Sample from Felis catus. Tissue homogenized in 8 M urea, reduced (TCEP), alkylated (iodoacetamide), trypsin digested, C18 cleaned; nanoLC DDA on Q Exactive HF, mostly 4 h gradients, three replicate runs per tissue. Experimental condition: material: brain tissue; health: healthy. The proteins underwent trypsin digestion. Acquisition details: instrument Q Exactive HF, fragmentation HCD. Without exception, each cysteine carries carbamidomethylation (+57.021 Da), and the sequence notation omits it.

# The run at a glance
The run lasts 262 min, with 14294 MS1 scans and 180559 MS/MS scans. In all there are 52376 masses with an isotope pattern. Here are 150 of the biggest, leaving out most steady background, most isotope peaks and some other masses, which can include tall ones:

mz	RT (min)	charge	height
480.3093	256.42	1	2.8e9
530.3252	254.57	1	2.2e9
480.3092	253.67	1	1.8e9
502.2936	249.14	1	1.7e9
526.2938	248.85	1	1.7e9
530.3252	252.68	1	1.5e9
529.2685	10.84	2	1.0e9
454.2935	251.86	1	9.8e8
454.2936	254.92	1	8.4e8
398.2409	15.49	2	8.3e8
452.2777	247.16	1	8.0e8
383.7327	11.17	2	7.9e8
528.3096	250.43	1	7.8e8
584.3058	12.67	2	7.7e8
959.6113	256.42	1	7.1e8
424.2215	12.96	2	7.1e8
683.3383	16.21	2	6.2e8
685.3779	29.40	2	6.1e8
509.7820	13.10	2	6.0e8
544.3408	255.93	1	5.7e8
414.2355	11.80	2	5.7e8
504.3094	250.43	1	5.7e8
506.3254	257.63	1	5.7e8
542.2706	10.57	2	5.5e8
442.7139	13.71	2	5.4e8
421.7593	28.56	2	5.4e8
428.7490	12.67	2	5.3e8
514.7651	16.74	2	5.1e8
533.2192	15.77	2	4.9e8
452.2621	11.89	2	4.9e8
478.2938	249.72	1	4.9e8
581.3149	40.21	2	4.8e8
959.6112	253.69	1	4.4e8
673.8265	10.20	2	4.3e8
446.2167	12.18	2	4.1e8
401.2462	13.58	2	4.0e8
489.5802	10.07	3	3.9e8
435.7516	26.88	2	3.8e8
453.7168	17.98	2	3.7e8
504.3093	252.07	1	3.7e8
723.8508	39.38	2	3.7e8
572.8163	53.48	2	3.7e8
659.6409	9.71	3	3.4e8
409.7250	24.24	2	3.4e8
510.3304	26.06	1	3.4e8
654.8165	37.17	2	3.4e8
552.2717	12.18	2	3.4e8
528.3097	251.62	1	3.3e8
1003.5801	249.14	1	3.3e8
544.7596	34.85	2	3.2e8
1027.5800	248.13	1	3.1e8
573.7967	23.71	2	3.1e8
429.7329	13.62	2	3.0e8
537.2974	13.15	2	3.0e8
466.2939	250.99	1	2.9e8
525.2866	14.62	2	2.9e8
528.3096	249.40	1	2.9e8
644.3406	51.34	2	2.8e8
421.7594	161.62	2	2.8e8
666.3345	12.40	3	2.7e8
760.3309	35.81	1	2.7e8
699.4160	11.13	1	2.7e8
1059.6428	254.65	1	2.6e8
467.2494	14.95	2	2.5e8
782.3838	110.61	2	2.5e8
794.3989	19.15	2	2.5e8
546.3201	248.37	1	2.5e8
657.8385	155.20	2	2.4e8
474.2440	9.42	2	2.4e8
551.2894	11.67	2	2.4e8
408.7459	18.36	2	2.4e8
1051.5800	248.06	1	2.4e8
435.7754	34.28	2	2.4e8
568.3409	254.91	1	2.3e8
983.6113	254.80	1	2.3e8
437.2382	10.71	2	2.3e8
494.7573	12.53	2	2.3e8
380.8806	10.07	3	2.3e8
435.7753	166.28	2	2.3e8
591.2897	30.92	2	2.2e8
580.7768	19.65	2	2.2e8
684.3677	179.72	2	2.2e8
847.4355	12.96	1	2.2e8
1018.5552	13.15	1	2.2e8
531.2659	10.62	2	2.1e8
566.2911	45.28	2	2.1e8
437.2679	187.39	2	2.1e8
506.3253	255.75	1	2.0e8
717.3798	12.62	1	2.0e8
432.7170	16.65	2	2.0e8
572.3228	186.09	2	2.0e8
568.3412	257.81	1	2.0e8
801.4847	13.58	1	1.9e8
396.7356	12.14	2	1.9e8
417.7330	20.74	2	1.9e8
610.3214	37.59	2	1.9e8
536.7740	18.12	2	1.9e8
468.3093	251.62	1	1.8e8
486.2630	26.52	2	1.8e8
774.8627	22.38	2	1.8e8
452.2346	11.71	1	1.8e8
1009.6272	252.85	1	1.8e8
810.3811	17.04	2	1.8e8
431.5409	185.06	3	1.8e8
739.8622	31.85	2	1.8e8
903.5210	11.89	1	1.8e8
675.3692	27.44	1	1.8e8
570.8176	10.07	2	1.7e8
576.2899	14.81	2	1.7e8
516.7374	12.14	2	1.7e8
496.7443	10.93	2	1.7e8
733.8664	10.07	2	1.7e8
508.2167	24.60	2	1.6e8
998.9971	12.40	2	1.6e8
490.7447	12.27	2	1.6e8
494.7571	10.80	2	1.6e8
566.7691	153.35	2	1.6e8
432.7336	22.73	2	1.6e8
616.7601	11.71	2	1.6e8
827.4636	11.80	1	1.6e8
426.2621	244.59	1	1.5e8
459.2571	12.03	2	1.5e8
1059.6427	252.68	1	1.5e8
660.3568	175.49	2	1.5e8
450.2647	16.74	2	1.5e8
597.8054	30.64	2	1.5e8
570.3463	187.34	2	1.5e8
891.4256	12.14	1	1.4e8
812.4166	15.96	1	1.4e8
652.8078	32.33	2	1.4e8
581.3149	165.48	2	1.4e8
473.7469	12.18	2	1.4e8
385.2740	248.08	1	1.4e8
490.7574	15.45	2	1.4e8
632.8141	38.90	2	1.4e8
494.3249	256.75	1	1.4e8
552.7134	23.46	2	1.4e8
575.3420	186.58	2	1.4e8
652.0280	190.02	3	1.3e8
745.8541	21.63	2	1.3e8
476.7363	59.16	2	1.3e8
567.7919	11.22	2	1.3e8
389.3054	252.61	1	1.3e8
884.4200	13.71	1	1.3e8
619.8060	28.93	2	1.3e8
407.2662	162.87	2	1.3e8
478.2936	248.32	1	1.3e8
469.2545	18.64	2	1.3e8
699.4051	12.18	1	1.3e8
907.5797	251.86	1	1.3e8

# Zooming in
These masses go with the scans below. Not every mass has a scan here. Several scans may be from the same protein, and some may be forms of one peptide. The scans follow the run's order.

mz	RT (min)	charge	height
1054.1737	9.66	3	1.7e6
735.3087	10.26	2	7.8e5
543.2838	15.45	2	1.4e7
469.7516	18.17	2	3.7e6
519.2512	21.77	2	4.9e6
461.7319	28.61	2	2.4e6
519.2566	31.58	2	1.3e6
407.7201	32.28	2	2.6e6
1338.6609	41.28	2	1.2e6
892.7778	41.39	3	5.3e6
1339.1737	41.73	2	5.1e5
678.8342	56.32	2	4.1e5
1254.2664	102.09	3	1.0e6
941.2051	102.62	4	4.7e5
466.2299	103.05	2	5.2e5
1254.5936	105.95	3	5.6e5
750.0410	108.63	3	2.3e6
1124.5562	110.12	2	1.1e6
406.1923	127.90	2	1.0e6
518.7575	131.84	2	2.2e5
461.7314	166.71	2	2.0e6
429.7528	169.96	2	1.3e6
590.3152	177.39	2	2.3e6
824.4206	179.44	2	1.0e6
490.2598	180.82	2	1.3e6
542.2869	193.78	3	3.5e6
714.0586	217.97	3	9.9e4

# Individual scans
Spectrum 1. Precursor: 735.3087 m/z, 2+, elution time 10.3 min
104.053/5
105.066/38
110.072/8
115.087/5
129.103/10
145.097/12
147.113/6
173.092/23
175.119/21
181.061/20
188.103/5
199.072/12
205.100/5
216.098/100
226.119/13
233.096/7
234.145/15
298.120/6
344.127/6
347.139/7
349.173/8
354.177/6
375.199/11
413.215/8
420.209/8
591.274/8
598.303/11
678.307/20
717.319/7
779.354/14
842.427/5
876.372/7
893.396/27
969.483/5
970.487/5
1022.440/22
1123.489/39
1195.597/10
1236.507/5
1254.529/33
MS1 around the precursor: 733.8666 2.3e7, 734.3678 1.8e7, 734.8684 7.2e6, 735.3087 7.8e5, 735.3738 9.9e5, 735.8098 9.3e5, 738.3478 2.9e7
Peak identities:
ion	m/z
imm M	104.053
y1	175.119
a2	188.103
b2-17	199.072
internal MT-28	205.100
b2	216.098
internal MT	233.096
b3	347.139
y3	375.199
y5	591.274
y6	678.307
y7	779.354
y8-17	876.372
y8	893.396
y9	1022.440
y10	1123.489
y11-18	1236.507
y11	1254.529
Assignment: SQMTENTSSEAER, probability 0.99
From: inositol-1,4-bisphosphate 1-phosphatase (INPP1, A0ABI7ZF94)

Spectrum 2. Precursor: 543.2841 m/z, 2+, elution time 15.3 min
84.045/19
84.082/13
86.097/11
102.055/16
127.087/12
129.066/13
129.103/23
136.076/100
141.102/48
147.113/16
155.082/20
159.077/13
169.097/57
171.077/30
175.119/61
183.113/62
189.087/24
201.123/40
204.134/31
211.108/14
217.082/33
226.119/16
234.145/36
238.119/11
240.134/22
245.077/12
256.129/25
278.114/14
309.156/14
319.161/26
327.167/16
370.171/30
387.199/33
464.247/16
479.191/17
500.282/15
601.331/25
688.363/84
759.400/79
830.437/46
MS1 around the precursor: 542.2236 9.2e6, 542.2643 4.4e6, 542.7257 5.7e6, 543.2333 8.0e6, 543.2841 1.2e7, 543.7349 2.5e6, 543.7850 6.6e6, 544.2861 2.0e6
Peak identities:
ion	m/z
imm L/I	86.097
internal GP-28	127.087
internal PA-28	141.102
internal GP	155.082
b2	159.077
internal PA	169.097
internal ST-18	171.077
y1	175.119
internal ST	189.087
internal GPA	226.119
b3-18	238.119
internal PAA	240.134
b3	256.129
b4-18	309.156
b4	327.167
y3-17	370.171
y3	387.199
y9(2+)	464.247
y4	500.282
y5	601.331
y6	688.363
y7	759.400
y8	830.437
Assignment: TGPAASTLPDR, probability 0.99
From: Protein disulfide-isomerase (P4HB, A0ABI7YP54)

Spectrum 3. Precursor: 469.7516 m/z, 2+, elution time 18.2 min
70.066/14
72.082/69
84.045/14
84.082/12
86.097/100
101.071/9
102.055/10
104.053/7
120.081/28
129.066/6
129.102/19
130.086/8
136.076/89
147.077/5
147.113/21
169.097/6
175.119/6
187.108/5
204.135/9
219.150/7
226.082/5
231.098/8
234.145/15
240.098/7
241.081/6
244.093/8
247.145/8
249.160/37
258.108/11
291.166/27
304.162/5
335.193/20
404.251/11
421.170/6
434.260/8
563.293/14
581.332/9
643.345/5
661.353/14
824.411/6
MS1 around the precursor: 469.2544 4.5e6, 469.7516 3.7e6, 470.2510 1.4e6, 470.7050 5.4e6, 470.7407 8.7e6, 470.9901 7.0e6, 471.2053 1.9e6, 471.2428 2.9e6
Peak identities:
ion	m/z
imm V	72.082
imm E-18	84.045
imm K-17	84.082
a1	102.055
imm F	120.081
y1-18	129.102
y1-17	130.086
y1	147.113
a2	231.098
y2	234.145
b2-18	241.081
y5(2+)	291.166
y3	335.193
y4	434.260
y5	581.332
Assignment: EEVFVTSK, probability 0.99
From: Aldo-keto reductase family 1 member A1 (AKR1A1, A0ABI8A0B5)

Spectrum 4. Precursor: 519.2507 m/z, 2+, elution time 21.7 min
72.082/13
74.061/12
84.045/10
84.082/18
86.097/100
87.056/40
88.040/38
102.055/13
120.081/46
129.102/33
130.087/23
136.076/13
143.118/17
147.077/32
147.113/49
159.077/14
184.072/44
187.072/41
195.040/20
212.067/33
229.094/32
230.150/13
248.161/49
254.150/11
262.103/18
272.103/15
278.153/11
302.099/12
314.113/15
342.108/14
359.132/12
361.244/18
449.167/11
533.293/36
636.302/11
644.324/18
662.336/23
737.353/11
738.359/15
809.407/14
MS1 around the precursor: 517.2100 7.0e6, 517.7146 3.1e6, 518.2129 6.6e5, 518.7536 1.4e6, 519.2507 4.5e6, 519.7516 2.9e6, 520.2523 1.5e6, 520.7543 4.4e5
Peak identities:
ion	m/z
imm T	74.061
imm E-18	84.045
imm K-17	84.082
imm L/I	86.097
a1	87.056
imm D	88.040
imm E	102.055
imm F	120.081
y1-18	129.102
y1-17	130.087
y1	147.113
internal EG-28	159.077
internal EG	187.072
b2-17	212.067
b2	229.094
y2-18	230.150
y2	248.161
internal EGD	302.099
b3-17	359.132
y3	361.244
internal FEGD	449.167
y5	533.293
y6-18	644.324
y6	662.336
y7	809.407
Assignment: NNFEGDITK, probability 0.99
From: Protein disulfide-isomerase (P4HB, A0ABI7YP54)

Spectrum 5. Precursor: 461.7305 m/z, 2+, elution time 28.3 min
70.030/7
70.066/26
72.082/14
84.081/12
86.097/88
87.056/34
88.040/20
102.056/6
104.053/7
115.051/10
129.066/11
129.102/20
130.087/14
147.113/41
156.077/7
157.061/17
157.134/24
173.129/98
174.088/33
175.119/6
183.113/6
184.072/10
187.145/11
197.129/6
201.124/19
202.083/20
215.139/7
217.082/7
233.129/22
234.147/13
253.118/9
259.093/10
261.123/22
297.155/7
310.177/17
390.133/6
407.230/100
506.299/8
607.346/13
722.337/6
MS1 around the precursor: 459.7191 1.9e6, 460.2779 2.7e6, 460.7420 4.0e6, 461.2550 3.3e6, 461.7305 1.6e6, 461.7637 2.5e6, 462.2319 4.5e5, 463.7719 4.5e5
Peak identities:
ion	m/z
imm V	72.082
imm K-17	84.081
imm L/I	86.097
imm E	102.056
imm M	104.053
y1-18	129.102
y1-17	130.087
y1	147.113
a2	173.129
b2-18	183.113
b2	201.124
y2	234.147
y5(2+)	297.155
internal EEM	390.133
y6	722.337
Assignment: SLEEMVSK, probability 0.99
From: 6-phosphogluconate dehydrogenase, decarboxylating (PGD, A0ABI8A0Y7)

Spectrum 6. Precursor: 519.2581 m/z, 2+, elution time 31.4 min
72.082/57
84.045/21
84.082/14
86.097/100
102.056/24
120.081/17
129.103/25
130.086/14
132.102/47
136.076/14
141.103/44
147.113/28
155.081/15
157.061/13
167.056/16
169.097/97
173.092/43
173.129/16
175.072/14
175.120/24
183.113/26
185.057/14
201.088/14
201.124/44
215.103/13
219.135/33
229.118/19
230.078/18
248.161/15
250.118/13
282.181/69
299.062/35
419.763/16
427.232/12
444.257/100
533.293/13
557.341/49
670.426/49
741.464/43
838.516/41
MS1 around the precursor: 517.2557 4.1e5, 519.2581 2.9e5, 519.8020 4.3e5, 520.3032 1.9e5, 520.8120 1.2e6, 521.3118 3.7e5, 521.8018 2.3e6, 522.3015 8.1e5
The same precursor as scan 4, but 10 min later. Shared peaks include scan 4's y1, y2 and y5.
Peak identities:
ion	m/z
imm E-18	84.045
imm K-17	84.082
imm L/I	86.097
imm E	102.056
imm F	120.081
y1-18	129.103
y1-17	130.086
y1	147.113
y2	248.161
y5	533.293
Assignment: NNFEGDITK, probability 0.90
From: Protein disulfide-isomerase (P4HB, A0ABI7YP54)
Looks chimeric with: AEPAIIPATR, 2+, precursor 519.80. Ions: y1 175.120, b2 201.088, y4 444.257, y5 557.341, y6 670.426, y7 741.464, y8 838.516

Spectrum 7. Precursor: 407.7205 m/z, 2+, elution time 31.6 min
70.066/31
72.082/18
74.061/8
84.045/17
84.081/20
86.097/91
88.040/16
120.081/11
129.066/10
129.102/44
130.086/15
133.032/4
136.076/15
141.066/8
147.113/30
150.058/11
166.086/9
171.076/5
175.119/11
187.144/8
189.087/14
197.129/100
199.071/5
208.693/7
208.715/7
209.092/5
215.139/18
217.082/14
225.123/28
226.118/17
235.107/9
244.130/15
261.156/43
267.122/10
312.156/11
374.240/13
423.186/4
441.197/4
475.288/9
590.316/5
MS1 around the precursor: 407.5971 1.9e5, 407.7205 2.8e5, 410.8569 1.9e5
Peak identities:
ion	m/z
imm T	74.061
a1	84.045
imm K-17	84.081
imm L/I	86.097
imm D	88.040
y1-18	129.102
y1-17	130.086
y1	147.113
internal TL-28	187.144
internal DT-28	189.087
a2	197.129
internal DT-18	199.071
internal TL	215.139
internal DT	217.082
b2	225.123
y2-17	244.130
y2	261.156
a3	312.156
y3	374.240
b4-18	423.186
b4	441.197
y4	475.288
y5	590.316
Assignment: [Gln->pyro-Glu]-QLDTLNK, probability 0.99
From: Aldo-keto reductase family 1 member A1 (AKR1A1, A0ABI8A0B5)

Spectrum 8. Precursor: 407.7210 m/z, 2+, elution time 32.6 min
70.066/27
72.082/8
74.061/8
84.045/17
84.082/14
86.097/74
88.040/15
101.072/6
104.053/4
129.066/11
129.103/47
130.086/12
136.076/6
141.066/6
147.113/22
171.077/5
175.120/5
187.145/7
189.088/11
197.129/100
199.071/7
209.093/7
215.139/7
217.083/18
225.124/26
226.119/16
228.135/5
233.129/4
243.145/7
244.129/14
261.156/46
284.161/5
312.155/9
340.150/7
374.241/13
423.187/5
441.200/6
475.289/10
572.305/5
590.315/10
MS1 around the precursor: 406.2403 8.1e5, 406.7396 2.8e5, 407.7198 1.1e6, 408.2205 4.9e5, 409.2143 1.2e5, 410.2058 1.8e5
Same precursor as scan 7. Shared peaks include scan 7's b2, b4, y1, y2, y3, y4 and y5.
Peak identities:
ion	m/z
imm T	74.061
a1	84.045
imm K-17	84.082
imm L/I	86.097
imm D	88.040
imm Q	101.072
y1-18	129.103
y1-17	130.086
y1	147.113
internal TL-28	187.145
internal DT-28	189.088
a2	197.129
internal DT-18	199.071
internal TL	215.139
internal DT	217.083
b2	225.124
internal LN	228.135
y2-18	243.145
y2-17	244.129
y2	261.156
a3	312.155
b3	340.150
y3	374.241
b4-18	423.187
b4	441.200
y4	475.289
y5-18	572.305
y5	590.315
Assignment: [Gln->pyro-Glu]-QLDTLNK, probability 0.99
From: Aldo-keto reductase family 1 member A1 (AKR1A1, A0ABI8A0B5)

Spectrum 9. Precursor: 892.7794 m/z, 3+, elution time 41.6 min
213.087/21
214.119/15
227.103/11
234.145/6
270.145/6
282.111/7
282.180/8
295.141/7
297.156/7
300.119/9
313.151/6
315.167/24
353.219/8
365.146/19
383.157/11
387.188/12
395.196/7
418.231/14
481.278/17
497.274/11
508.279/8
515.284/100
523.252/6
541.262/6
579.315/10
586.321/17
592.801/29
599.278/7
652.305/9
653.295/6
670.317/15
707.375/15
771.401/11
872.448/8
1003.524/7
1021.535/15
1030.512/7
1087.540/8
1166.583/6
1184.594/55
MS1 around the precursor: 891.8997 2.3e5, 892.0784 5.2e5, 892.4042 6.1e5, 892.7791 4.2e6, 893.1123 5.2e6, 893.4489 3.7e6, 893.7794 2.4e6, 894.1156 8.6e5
Peak identities:
ion	m/z
internal PD	213.087
b3	214.119
internal PE	227.103
y2	234.145
internal ATP	270.145
internal PDS-18	282.111
internal PAL	282.180
b4-18	297.156
internal PDS	300.119
internal PGGT	313.151
b4	315.167
internal PALA	353.219
internal PEPA	395.196
y4	418.231
internal PALAQ	481.278
y5-18	497.274
internal PEPAL	508.279
y5	515.284
b6-18	523.252
b6	541.262
internal PEPALA	579.315
y6	586.321
y13(2+)	592.801
y8	771.401
y9	872.448
b11-18	1003.524
b11	1021.535
y11	1030.512
y12	1087.540
y13-18	1166.583
y13	1184.594
Assignment: AAATPEPALAQPDSTAPGGTTGQAPPSSK, probability 0.90
From: CaM kinase like vesicle associated (CAMKV, A0ABI7ZD31)

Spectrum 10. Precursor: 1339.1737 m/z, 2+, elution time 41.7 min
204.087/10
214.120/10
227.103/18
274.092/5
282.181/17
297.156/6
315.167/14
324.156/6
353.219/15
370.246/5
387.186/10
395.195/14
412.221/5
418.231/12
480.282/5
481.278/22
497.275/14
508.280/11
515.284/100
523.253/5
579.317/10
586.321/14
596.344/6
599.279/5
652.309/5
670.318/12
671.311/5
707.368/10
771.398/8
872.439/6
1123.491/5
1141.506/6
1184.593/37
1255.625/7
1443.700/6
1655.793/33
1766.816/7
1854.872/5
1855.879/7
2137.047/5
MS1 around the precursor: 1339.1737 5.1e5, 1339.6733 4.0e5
Peak identities:
ion	m/z
b3	214.120
internal PE	227.103
internal PAL	282.181
b4-18	297.156
b4	315.167
internal PEP	324.156
internal PALA	353.219
internal PEPA	395.195
b5	412.221
y4	418.231
internal PALAQ	481.278
y5-18	497.275
internal PEPAL	508.280
y5	515.284
b6-18	523.253
internal PEPALA	579.317
y6	586.321
y15-17(2+)	670.318
y8	771.398
y9	872.439
y13	1184.593
y14	1255.625
y16	1443.700
y18	1655.793
y19-17	1766.816
y20	1854.872
y20 13C	1855.879
Assignment: AAATPEPALAQPDSTAPGGTTGQAPPSSK selected as M+1, probability 0.80; alternatively AAATPEPALAQ[Deamidated]PDSTAPGGTTGQAPPSSK, probability 0.10
From: CaM kinase like vesicle associated (CAMKV, A0ABI7ZD31)

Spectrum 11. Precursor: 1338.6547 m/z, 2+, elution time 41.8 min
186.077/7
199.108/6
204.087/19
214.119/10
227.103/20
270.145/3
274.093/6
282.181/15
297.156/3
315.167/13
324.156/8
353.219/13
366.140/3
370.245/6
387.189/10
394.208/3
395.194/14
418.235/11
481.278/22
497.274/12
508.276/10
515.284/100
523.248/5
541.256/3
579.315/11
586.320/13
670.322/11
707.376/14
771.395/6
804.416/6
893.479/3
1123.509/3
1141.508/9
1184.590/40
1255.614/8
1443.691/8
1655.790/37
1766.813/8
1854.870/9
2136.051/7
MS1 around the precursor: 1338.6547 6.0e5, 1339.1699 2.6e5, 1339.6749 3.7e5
Same neutral mass as scan 9, at another charge and at about the same time. Recurring here: that scan's b3, b4, b6, y4, y5, y6, y8 and y13.
Peak identities:
ion	m/z
internal TP	199.108
b3	214.119
internal PE	227.103
internal ATP	270.145
internal PAL	282.181
b4-18	297.156
b4	315.167
internal PEP	324.156
internal PALA	353.219
b5-18	394.208
internal PEPA	395.194
y4	418.235
internal PALAQ	481.278
y5-18	497.274
internal PEPAL	508.276
y5	515.284
b6-18	523.248
b6	541.256
internal PEPALA	579.315
y6	586.320
y15-17(2+)	670.322
y8	771.395
b9-18	804.416
b10	893.479
y13	1184.590
y14	1255.614
y16	1443.691
y18	1655.790
y19-17	1766.813
y20	1854.870
y23	2136.051
Assignment: AAATPEPALAQPDSTAPGGTTGQAPPSSK, probability 0.90
From: CaM kinase like vesicle associated (CAMKV, A0ABI7ZD31)

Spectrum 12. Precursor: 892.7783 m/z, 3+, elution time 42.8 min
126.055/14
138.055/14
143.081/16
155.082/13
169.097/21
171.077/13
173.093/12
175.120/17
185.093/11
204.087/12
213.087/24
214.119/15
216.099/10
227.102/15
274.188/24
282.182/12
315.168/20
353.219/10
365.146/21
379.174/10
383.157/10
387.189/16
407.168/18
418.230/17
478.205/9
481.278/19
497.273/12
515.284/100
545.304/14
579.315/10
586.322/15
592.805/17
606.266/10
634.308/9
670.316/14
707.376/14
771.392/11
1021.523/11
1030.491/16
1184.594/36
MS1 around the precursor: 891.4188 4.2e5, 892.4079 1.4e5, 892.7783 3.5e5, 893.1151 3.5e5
The same precursor as scan 9. Recurring here: that scan's b4, b11, y4, y5, y6, y8, y13 and y13(2+).
Peak identities:
ion	m/z
b2	143.081
internal PG	155.082
internal PA	169.097
internal AT	173.093
internal PS	185.093
internal PD	213.087
b3	214.119
internal GGT	216.099
internal PE	227.102
internal PAL	282.182
b4	315.168
internal PALA	353.219
y4	418.230
internal PALAQ	481.278
y5-18	497.273
y5	515.284
internal PEPALA	579.315
y6	586.322
y13(2+)	592.805
y8	771.392
b11	1021.523
y13	1184.594
Assignment: AAATPEPALAQPDSTAPGGTTGQAPPSSK, probability 0.90
From: CaM kinase like vesicle associated (CAMKV, A0ABI7ZD31)

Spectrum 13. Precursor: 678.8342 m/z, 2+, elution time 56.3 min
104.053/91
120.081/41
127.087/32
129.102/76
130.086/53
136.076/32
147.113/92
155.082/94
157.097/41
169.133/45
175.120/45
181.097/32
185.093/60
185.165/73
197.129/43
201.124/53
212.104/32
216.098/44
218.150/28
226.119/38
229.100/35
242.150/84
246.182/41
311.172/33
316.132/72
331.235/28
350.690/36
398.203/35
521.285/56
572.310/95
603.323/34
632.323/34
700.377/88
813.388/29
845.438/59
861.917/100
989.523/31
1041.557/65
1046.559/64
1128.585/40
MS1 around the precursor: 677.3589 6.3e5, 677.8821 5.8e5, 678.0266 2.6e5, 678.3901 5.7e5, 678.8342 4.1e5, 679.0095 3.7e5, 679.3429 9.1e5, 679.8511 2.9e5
Peak identities:
ion	m/z
imm M	104.053
y1-18	129.102
y1-17	130.086
y1	147.113
b2	229.100
y2	246.182
internal PVN	311.172
b3	316.132
internal SPVN	398.203
y9(2+)	521.285
y5	632.323
y7	845.438
y9	1041.557
y10	1128.585
Assignment: MPSPVNVEQEVK, probability 0.90
From: Small membrane A-kinase anchor protein (C2orf88, A0ABI7ZAN7)

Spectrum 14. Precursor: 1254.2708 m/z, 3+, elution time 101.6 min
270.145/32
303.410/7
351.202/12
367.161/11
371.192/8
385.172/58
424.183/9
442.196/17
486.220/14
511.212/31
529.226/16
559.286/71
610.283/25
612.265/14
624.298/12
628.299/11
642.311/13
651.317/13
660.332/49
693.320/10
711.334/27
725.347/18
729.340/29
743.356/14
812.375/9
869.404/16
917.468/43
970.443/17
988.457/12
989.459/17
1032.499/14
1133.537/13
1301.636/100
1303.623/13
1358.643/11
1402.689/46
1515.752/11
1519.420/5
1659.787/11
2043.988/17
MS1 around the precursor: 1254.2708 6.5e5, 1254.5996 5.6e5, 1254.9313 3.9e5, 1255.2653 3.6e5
Peak identities:
ion	m/z
internal ATP	270.145
internal TPAT	371.192
internal PATD	385.172
internal PATDG	442.196
internal PATDGS	529.226
y5	559.286
y6-18	642.311
y13(2+)	651.317
y6	660.332
y14-17(2+)	693.320
b10-18	869.404
y9	917.468
b11-18	970.443
b11	988.457
b11 13C	989.459
y10	1032.499
y11	1133.537
y13	1301.636
y14	1402.689
y15	1515.752
y17	1659.787
y21	2043.988
Assignment: SATPATDGSVTPATDGSVTPATDGSITPATDGSITPATDR selected as M+1, probability 0.90
From: CaM kinase like vesicle associated (CAMKV, A0ABI7ZD31)

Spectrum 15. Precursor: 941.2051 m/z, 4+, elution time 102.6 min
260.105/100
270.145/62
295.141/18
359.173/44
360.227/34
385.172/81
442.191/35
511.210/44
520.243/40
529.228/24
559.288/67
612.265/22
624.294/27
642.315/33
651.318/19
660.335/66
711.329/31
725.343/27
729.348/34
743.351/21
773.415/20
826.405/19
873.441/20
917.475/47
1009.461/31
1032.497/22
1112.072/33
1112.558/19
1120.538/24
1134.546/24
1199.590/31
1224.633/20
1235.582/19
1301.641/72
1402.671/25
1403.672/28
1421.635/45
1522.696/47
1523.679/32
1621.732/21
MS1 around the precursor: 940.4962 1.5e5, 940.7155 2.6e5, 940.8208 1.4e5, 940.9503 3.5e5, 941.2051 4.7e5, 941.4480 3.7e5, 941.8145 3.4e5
Peak identities:
ion	m/z
internal ATP	270.145
internal PATD	385.172
internal PATDGS	529.228
y5	559.288
y6-18	642.315
y13(2+)	651.318
y6	660.335
y7	773.415
y9	917.475
y10	1032.497
y13	1301.641
y14	1402.671
y14 13C	1403.672
Assignment: SATPATDGSVTPATDGSVTPATDGSITPATDGSITPATDR selected as M+2, probability 0.60
From: CaM kinase like vesicle associated (CAMKV, A0ABI7ZD31), if the peptide is right

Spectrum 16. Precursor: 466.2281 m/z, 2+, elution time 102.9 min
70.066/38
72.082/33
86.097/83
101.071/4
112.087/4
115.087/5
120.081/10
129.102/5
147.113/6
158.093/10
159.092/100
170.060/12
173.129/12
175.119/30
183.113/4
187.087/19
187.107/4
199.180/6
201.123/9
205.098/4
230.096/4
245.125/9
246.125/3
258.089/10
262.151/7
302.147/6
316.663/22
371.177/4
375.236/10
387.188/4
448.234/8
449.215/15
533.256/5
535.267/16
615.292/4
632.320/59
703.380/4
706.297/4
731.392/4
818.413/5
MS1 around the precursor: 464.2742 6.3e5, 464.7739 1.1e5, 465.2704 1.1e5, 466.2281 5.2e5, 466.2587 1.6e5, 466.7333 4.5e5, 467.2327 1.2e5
Peak identities:
ion	m/z
imm P	70.066
imm L/I	86.097
imm R-17	112.087
y1-17	158.093
imm W	159.092
internal IS-28	173.129
y1	175.119
internal IS-18	183.113
internal IS	201.123
y2-17	245.125
y2	262.151
y5(2+)	316.663
internal PCI	371.177
y3	375.236
y4	535.267
y5-17	615.292
y5	632.320
Assignment: [Acetyl]-AWPCISR, probability 0.99
From: MAP6 domain containing 1 (MAP6D1, A0ABI7XU45)

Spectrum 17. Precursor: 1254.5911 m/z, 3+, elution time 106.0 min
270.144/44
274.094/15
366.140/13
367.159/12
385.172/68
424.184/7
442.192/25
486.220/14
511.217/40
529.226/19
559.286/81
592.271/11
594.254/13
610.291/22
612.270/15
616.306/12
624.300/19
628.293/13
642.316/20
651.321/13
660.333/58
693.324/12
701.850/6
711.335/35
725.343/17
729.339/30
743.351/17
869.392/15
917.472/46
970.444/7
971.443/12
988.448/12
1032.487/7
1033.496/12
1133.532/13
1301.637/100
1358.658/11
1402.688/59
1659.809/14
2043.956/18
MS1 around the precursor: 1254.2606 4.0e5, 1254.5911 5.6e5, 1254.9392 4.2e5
Peak identities:
ion	m/z
internal ATP	270.144
internal PATD	385.172
internal PATDG	442.192
internal PATDGS	529.226
y5	559.286
y6-18	642.316
y13(2+)	651.321
y6	660.333
y14-17(2+)	693.324
y14(2+)	701.850
b10-18	869.392
y9	917.472
b11-18	970.444
b11-18 13C	971.443
b11	988.448
y10	1032.487
y10 13C	1033.496
y11	1133.532
y13	1301.637
y14	1402.688
y17	1659.809
y21	2043.956
Assignment: SATPATDGSVTPATDGSVTPATDGSITPATDGSITPATDR selected as M+2, probability 0.90
From: CaM kinase like vesicle associated (CAMKV, A0ABI7ZD31)

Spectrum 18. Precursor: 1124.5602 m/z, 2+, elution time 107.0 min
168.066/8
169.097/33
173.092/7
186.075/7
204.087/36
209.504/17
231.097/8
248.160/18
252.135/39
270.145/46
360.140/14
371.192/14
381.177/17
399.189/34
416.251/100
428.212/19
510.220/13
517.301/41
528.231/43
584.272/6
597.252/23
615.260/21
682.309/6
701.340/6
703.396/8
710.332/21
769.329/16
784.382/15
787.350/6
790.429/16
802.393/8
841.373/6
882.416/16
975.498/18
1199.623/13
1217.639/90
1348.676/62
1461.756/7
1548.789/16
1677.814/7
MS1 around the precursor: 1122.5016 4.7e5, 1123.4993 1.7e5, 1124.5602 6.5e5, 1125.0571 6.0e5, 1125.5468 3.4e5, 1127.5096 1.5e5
Peak identities:
ion	m/z
internal PA	169.097
b2	173.092
internal TE	231.097
y2	248.160
b3-18	252.135
b3	270.145
internal TEE	360.140
internal TPAT	371.192
internal PATE	399.189
y4	416.251
internal PTTQ	428.212
y5	517.301
internal PATEE	528.231
internal PATEES	615.260
b7-18	682.309
y7	703.396
b8-18	769.329
b8	787.350
y8	790.429
b9-18	882.416
y12-18	1199.623
y12	1217.639
y13	1348.676
y14	1461.756
y15	1548.789
y16	1677.814
Assignment: ATPATEESIMPTTQSSVTPATK, probability 0.99
From: CaM kinase like vesicle associated (CAMKV, A0ABI7ZD31)

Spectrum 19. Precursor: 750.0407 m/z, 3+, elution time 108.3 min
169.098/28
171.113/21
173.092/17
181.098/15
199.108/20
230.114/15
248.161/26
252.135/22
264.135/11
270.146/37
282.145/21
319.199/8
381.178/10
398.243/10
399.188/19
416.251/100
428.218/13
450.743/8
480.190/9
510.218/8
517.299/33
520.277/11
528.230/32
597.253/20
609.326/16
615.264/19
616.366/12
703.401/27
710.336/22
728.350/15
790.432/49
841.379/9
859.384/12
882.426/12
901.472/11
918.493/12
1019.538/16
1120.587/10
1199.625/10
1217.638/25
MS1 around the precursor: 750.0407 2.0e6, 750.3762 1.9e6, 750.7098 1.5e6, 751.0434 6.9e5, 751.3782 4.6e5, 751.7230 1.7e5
Same neutral mass as scan 18, at another charge. Shared peaks include scan 18's b2, b3, y2, y4, y5, y7, y8 and y12.
Peak identities:
ion	m/z
internal PA	169.098
internal TP-28	171.113
b2	173.092
internal TP-18	181.098
internal TP	199.108
internal TQ	230.114
y2	248.161
b3-18	252.135
b3	270.146
y3	319.199
y4-18	398.243
internal PATE	399.188
y4	416.251
internal PTTQ	428.218
y9-18(2+)	450.743
y5	517.299
internal PATEE	528.230
y12(2+)	609.326
internal PATEES	615.264
y6	616.366
y7	703.401
y8	790.432
b9-18	882.426
y9-17	901.472
y9	918.493
y10	1019.538
y11	1120.587
y12-18	1199.625
y12	1217.638
Assignment: ATPATEESIMPTTQSSVTPATK, probability 0.99
From: CaM kinase like vesicle associated (CAMKV, A0ABI7ZD31)

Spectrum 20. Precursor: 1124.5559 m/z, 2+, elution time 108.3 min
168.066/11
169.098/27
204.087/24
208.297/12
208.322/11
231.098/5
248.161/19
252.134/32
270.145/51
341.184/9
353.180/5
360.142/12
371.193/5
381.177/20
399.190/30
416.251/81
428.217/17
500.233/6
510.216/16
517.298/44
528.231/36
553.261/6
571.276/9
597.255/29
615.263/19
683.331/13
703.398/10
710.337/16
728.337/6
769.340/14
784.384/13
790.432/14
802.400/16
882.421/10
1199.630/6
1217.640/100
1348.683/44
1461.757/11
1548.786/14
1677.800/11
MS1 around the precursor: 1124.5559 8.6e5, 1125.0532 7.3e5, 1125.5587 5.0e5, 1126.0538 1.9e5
The same neutral mass as scan 19, at another charge and at about the same time. The peaks in common include scan 19's b3, y2, y4, y5, y7, y8 and y12.
Peak identities:
ion	m/z
internal PA	169.098
internal TE	231.098
y2	248.161
b3-18	252.134
b3	270.145
b4	341.184
internal TEE	360.142
internal TPAT	371.193
internal PATE	399.190
y4	416.251
internal PTTQ	428.217
y5	517.298
internal PATEE	528.231
b6-18	553.261
b6	571.276
internal PATEES	615.263
y7	703.398
b8-18	769.340
y8	790.432
b9-18	882.421
y12-18	1199.630
y12	1217.640
y13	1348.683
y14	1461.757
y15	1548.786
Assignment: ATPATEESIMPTTQSSVTPATK, probability 0.98
From: CaM kinase like vesicle associated (CAMKV, A0ABI7ZD31)

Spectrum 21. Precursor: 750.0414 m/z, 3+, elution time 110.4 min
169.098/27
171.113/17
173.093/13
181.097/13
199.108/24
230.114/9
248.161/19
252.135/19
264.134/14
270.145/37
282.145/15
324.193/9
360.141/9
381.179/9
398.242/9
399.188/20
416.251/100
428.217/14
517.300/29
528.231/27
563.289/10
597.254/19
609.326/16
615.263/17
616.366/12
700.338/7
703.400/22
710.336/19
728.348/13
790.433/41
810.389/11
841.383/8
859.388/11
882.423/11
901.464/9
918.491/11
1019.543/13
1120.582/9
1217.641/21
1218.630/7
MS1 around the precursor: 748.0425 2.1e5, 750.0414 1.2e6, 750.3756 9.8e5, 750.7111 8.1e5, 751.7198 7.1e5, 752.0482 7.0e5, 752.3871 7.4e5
Same precursor as scan 19, but 2 min later. Shared peaks include scan 19's y6, y7, y8, y9, y10, y11, y12 and y12(2+).
Peak identities:
ion	m/z
internal PA	169.098
internal TP-28	171.113
b2	173.093
internal TP-18	181.097
internal TP	199.108
internal TQ	230.114
y2	248.161
b3-18	252.135
b3	270.145
internal TEE	360.141
y4-18	398.242
internal PATE	399.188
y4	416.251
internal PTTQ	428.217
y5	517.300
internal PATEE	528.231
y12(2+)	609.326
internal PATEES	615.263
y6	616.366
y7	703.400
y8	790.433
b9-18	882.423
y9-17	901.464
y9	918.491
y10	1019.543
y11	1120.582
y12	1217.641
Assignment: ATPATEESIMPTTQSSVTPATK, probability 0.99
From: CaM kinase like vesicle associated (CAMKV, A0ABI7ZD31)

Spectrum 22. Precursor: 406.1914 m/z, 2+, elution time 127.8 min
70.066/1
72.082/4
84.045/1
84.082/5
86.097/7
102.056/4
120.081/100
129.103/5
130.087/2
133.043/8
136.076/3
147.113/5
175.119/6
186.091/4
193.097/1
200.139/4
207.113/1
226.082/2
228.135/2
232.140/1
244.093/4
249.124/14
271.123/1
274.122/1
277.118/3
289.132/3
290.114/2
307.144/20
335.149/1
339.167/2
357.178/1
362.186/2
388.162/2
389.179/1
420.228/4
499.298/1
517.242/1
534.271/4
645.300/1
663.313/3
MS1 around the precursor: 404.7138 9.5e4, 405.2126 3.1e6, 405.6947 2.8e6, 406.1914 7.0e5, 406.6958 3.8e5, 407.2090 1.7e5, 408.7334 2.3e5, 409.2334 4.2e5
Peak identities: no assignments
Assignment: unknown

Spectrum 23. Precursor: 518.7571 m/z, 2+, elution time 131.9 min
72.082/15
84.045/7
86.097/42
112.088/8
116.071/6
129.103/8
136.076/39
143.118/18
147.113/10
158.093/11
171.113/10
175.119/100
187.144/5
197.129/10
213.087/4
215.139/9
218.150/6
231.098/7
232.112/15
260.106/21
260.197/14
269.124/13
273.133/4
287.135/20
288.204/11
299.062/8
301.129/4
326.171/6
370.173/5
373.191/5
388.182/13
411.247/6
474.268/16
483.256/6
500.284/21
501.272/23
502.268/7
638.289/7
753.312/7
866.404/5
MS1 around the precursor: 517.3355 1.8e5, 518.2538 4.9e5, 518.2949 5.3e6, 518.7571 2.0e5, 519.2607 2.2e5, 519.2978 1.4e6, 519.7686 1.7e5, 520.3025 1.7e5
Peak identities:
ion	m/z
imm V	72.082
imm E-18	84.045
imm L/I	86.097
imm R-17	112.088
imm Y	136.076
a2	143.118
y1-17	158.093
b2	171.113
y1	175.119
y2-17	287.135
y5	638.289
y6	753.312
y7	866.404
Assignment: AVIDYNGER, probability 0.70
From: Protein disulfide-isomerase (P4HB, A0ABI7YP54), if the peptide is right

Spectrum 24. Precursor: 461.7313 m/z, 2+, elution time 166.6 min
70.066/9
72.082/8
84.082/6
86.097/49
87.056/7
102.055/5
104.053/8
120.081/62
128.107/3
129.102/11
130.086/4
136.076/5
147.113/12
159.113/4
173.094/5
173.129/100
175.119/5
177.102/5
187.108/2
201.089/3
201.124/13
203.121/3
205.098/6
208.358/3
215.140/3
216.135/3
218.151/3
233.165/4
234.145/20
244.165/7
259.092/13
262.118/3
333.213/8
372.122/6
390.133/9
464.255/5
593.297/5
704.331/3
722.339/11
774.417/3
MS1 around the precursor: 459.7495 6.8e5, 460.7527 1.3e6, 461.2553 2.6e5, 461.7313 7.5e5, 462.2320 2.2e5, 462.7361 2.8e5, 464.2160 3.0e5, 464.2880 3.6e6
Same precursor as scan 5, but 138 min later. The peaks in common include scan 5's b2, y1, y2 and y6.
Peak identities:
ion	m/z
imm V	72.082
imm K-17	84.082
imm L/I	86.097
imm E	102.055
imm M	104.053
y1-18	129.102
y1-17	130.086
y1	147.113
internal VS-28	159.113
a2	173.129
internal VS	187.108
b2	201.124
y2-18	216.135
y2	234.145
internal EE	259.092
y3	333.213
internal EEM-18	372.122
internal EEM	390.133
y4	464.255
y5	593.297
y6-18	704.331
y6	722.339
Assignment: SLEEMVSK, probability 0.99
From: 6-phosphogluconate dehydrogenase, decarboxylating (PGD, A0ABI8A0Y7)

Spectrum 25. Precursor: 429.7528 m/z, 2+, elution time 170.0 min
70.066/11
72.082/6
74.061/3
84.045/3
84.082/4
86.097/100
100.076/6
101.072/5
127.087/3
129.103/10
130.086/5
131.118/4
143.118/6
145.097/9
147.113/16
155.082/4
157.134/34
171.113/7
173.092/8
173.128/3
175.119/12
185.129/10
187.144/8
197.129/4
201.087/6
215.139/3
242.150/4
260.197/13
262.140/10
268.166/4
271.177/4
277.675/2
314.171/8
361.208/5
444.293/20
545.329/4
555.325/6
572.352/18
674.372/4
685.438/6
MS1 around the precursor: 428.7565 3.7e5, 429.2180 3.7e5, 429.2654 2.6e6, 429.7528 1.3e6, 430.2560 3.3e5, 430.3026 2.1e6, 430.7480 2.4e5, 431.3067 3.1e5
Peak identities:
ion	m/z
imm V	72.082
imm E-18	84.045
imm K-17	84.082
imm L/I	86.097
y1-18	129.103
y1-17	130.086
y1	147.113
a2	157.134
internal EA-28	173.092
b2	185.129
internal EA	201.087
y2	262.140
b3	314.171
y3	361.208
y5	545.329
y6	674.372
Assignment: ALEALVDK, probability 0.99
From: Aldo-keto reductase family 1 member A1 (AKR1A1, A0ABI8A0B5)

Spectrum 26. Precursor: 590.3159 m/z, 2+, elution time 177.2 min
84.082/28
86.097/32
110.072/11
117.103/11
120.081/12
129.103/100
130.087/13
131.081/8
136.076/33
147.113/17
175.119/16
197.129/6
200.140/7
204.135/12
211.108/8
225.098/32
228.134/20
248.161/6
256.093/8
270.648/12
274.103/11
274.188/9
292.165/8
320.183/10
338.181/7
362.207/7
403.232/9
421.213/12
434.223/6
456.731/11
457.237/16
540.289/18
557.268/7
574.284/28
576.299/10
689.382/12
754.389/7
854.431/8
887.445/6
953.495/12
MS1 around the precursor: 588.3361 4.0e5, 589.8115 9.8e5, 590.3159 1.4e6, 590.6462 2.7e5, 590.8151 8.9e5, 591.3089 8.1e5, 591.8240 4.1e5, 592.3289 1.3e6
Peak identities:
ion	m/z
imm K-17	84.082
y1-18	129.103
y1-17	130.087
imm Y	136.076
y1	147.113
y2	248.161
b2	292.165
y3	362.207
y5	574.284
y8	887.445
Assignment: YKDVVPDNTK selected as M+1, probability 0.99
From: RNA transcription, translation and transport factor protein (RTRAF, A0ABI7WF55)

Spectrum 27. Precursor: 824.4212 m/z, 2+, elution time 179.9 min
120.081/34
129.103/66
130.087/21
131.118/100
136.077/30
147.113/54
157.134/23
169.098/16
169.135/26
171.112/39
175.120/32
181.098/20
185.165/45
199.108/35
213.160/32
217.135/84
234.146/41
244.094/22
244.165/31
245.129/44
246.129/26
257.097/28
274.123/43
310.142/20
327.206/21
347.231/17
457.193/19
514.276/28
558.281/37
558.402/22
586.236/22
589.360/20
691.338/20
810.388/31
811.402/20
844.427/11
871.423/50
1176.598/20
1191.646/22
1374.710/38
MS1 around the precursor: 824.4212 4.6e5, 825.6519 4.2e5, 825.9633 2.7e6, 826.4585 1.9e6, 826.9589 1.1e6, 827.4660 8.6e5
Peak identities:
ion	m/z
y1-18	129.103
y1-17	130.087
y1	147.113
y2	234.146
a2	246.129
b2	274.123
y3	347.231
internal PTEE	457.193
internal PTEEE	586.236
y5	589.360
y10	1176.598
y12	1374.710
Assignment: LCPTEEETVELLSK, probability 0.90
From: inositol-1,4-bisphosphate 1-phosphatase (INPP1, A0ABI7ZF94)

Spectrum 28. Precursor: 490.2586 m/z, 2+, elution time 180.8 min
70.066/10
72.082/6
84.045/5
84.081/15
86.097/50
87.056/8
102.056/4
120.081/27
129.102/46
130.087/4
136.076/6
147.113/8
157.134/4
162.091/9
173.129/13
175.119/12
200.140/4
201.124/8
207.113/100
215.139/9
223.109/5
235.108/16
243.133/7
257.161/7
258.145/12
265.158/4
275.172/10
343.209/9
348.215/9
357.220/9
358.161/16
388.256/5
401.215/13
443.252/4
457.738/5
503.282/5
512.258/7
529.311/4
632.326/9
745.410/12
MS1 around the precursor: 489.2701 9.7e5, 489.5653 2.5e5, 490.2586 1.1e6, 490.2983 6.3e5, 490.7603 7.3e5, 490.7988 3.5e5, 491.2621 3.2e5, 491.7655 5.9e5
Peak identities:
ion	m/z
imm E-18	84.045
imm K-17	84.081
imm L/I	86.097
imm E	102.056
imm F	120.081
y1-18	129.102
y1-17	130.087
y1	147.113
a2	207.113
internal LE-28	215.139
b2	235.108
internal LE	243.133
y2-18	257.161
y2-17	258.145
y2	275.172
internal LED	358.161
y3	388.256
y4	503.282
y5	632.326
y6	745.410
Assignment: SFLEDIQK, probability 0.99
From: 6-phosphogluconate dehydrogenase, decarboxylating (PGD, A0ABI8A0Y7)

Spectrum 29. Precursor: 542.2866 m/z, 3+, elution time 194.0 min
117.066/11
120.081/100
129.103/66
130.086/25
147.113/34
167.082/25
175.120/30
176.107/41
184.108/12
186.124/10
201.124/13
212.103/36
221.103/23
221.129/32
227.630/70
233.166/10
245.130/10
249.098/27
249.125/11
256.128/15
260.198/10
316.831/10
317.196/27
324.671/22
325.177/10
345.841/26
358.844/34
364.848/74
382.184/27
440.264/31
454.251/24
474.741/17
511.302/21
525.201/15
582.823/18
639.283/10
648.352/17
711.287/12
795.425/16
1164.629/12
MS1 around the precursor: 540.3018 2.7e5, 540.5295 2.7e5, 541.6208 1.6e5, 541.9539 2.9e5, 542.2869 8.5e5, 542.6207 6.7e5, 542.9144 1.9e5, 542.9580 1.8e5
Peak identities:
ion	m/z
imm F	120.081
y1	175.120
a2	221.129
b2	249.125
internal PSA	256.128
y4	440.264
y5	511.302
y7	795.425
Assignment: FTPNPSAIFHAPAPR selected as M+2, probability 0.65; alternatively FTPN[Deamidated]PSAIFHAPAPR selected as M+1, probability 0.20
From: MAP6 domain containing 1 (MAP6D1, A0ABI7XU45)

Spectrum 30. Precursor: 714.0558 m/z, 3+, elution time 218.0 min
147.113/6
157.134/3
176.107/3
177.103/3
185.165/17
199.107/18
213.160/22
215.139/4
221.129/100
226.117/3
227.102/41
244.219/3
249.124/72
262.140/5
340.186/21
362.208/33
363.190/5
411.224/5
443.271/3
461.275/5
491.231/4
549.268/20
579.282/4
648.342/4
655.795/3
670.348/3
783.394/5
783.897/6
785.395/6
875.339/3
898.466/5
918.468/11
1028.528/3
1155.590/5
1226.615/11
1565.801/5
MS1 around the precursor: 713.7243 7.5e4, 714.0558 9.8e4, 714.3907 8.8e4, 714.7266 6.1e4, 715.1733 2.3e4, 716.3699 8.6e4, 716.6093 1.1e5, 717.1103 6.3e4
Peak identities: no assignments
Assignment: no confident match

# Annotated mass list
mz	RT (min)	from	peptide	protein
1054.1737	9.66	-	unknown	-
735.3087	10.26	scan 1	SQMTENTSSEAER	INPP1
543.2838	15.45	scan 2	TGPAASTLPDR	P4HB
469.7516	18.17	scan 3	EEVFVTSK	AKR1A1
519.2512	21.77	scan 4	NNFEGDITK	P4HB
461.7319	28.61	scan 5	SLEEMVSK	PGD
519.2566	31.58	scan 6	NNFEGDITK	P4HB
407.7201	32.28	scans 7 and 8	[Gln->pyro-Glu]-QLDTLNK	AKR1A1
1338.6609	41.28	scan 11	AAATPEPALAQPDSTAPGGTTGQAPPSSK	CAMKV
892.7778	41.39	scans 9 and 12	AAATPEPALAQPDSTAPGGTTGQAPPSSK	CAMKV
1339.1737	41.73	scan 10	AAATPEPALAQPDSTAPGGTTGQAPPSSK selected as M+1 (uncertain)	CAMKV
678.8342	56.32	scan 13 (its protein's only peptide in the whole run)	MPSPVNVEQEVK	C2orf88 (rests on one peptide)
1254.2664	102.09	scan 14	SATPATDGSVTPATDGSVTPATDGSITPATDGSITPATDR selected as M+1	CAMKV
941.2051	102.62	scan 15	SATPATDGSVTPATDGSVTPATDGSITPATDGSITPATDR selected as M+2 (uncertain)	CAMKV, if the peptide is right
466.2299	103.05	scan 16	[Acetyl]-AWPCISR	MAP6D1
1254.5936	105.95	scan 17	SATPATDGSVTPATDGSVTPATDGSITPATDGSITPATDR selected as M+2	CAMKV
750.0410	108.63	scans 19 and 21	ATPATEESIMPTTQSSVTPATK	CAMKV
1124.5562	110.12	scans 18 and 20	ATPATEESIMPTTQSSVTPATK	CAMKV
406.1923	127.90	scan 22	unknown	-
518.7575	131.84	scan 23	AVIDYNGER (uncertain)	P4HB, if the peptide is right
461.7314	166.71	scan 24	SLEEMVSK	PGD
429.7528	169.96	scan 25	ALEALVDK	AKR1A1
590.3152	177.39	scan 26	YKDVVPDNTK selected as M+1	RTRAF
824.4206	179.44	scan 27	LCPTEEETVELLSK	INPP1
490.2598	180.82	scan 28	SFLEDIQK	PGD
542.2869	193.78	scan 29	FTPNPSAIFHAPAPR selected as M+2 (uncertain)	MAP6D1
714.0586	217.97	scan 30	unknown	-

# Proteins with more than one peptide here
- Scans 1 and 27: 2 peptides of inositol-1,4-bisphosphate 1-phosphatase (INPP1, A0ABI7ZF94). These scans cover residues 126-139 and 277-289 of its 432 residues.
- Scans 2, 4 and 6: 2 peptides of Protein disulfide-isomerase (P4HB, A0ABI7YP54). These scans cover residues 135-145 and 216-224 of its 510 residues. Scan 23 may belong here too.
- Scans 3, 7, 8 and 25: 3 peptides of Aldo-keto reductase family 1 member A1 (AKR1A1, A0ABI8A0B5). These scans cover residues 73-80, 146-153 and 288-294 of its 325 residues.
- Scans 5, 24 and 28: 2 peptides of 6-phosphogluconate dehydrogenase, decarboxylating (PGD, A0ABI8A0Y7). These scans cover residues 57-64 and 318-325 of its 483 residues.
- Scans 9, 10, 11, 12, 14, 17, 18, 19, 20 and 21: 3 peptides of CaM kinase like vesicle associated (CAMKV, A0ABI7ZD31). These scans cover residues 1628-1667 and 1677-1727 of its 1744 residues. Scan 15 may belong here too.
- Scans 16 and 29: 2 peptides of MAP6 domain containing 1 (MAP6D1, A0ABI7XU45). These scans cover residues 2-8 and 173-187 of its 191 residues.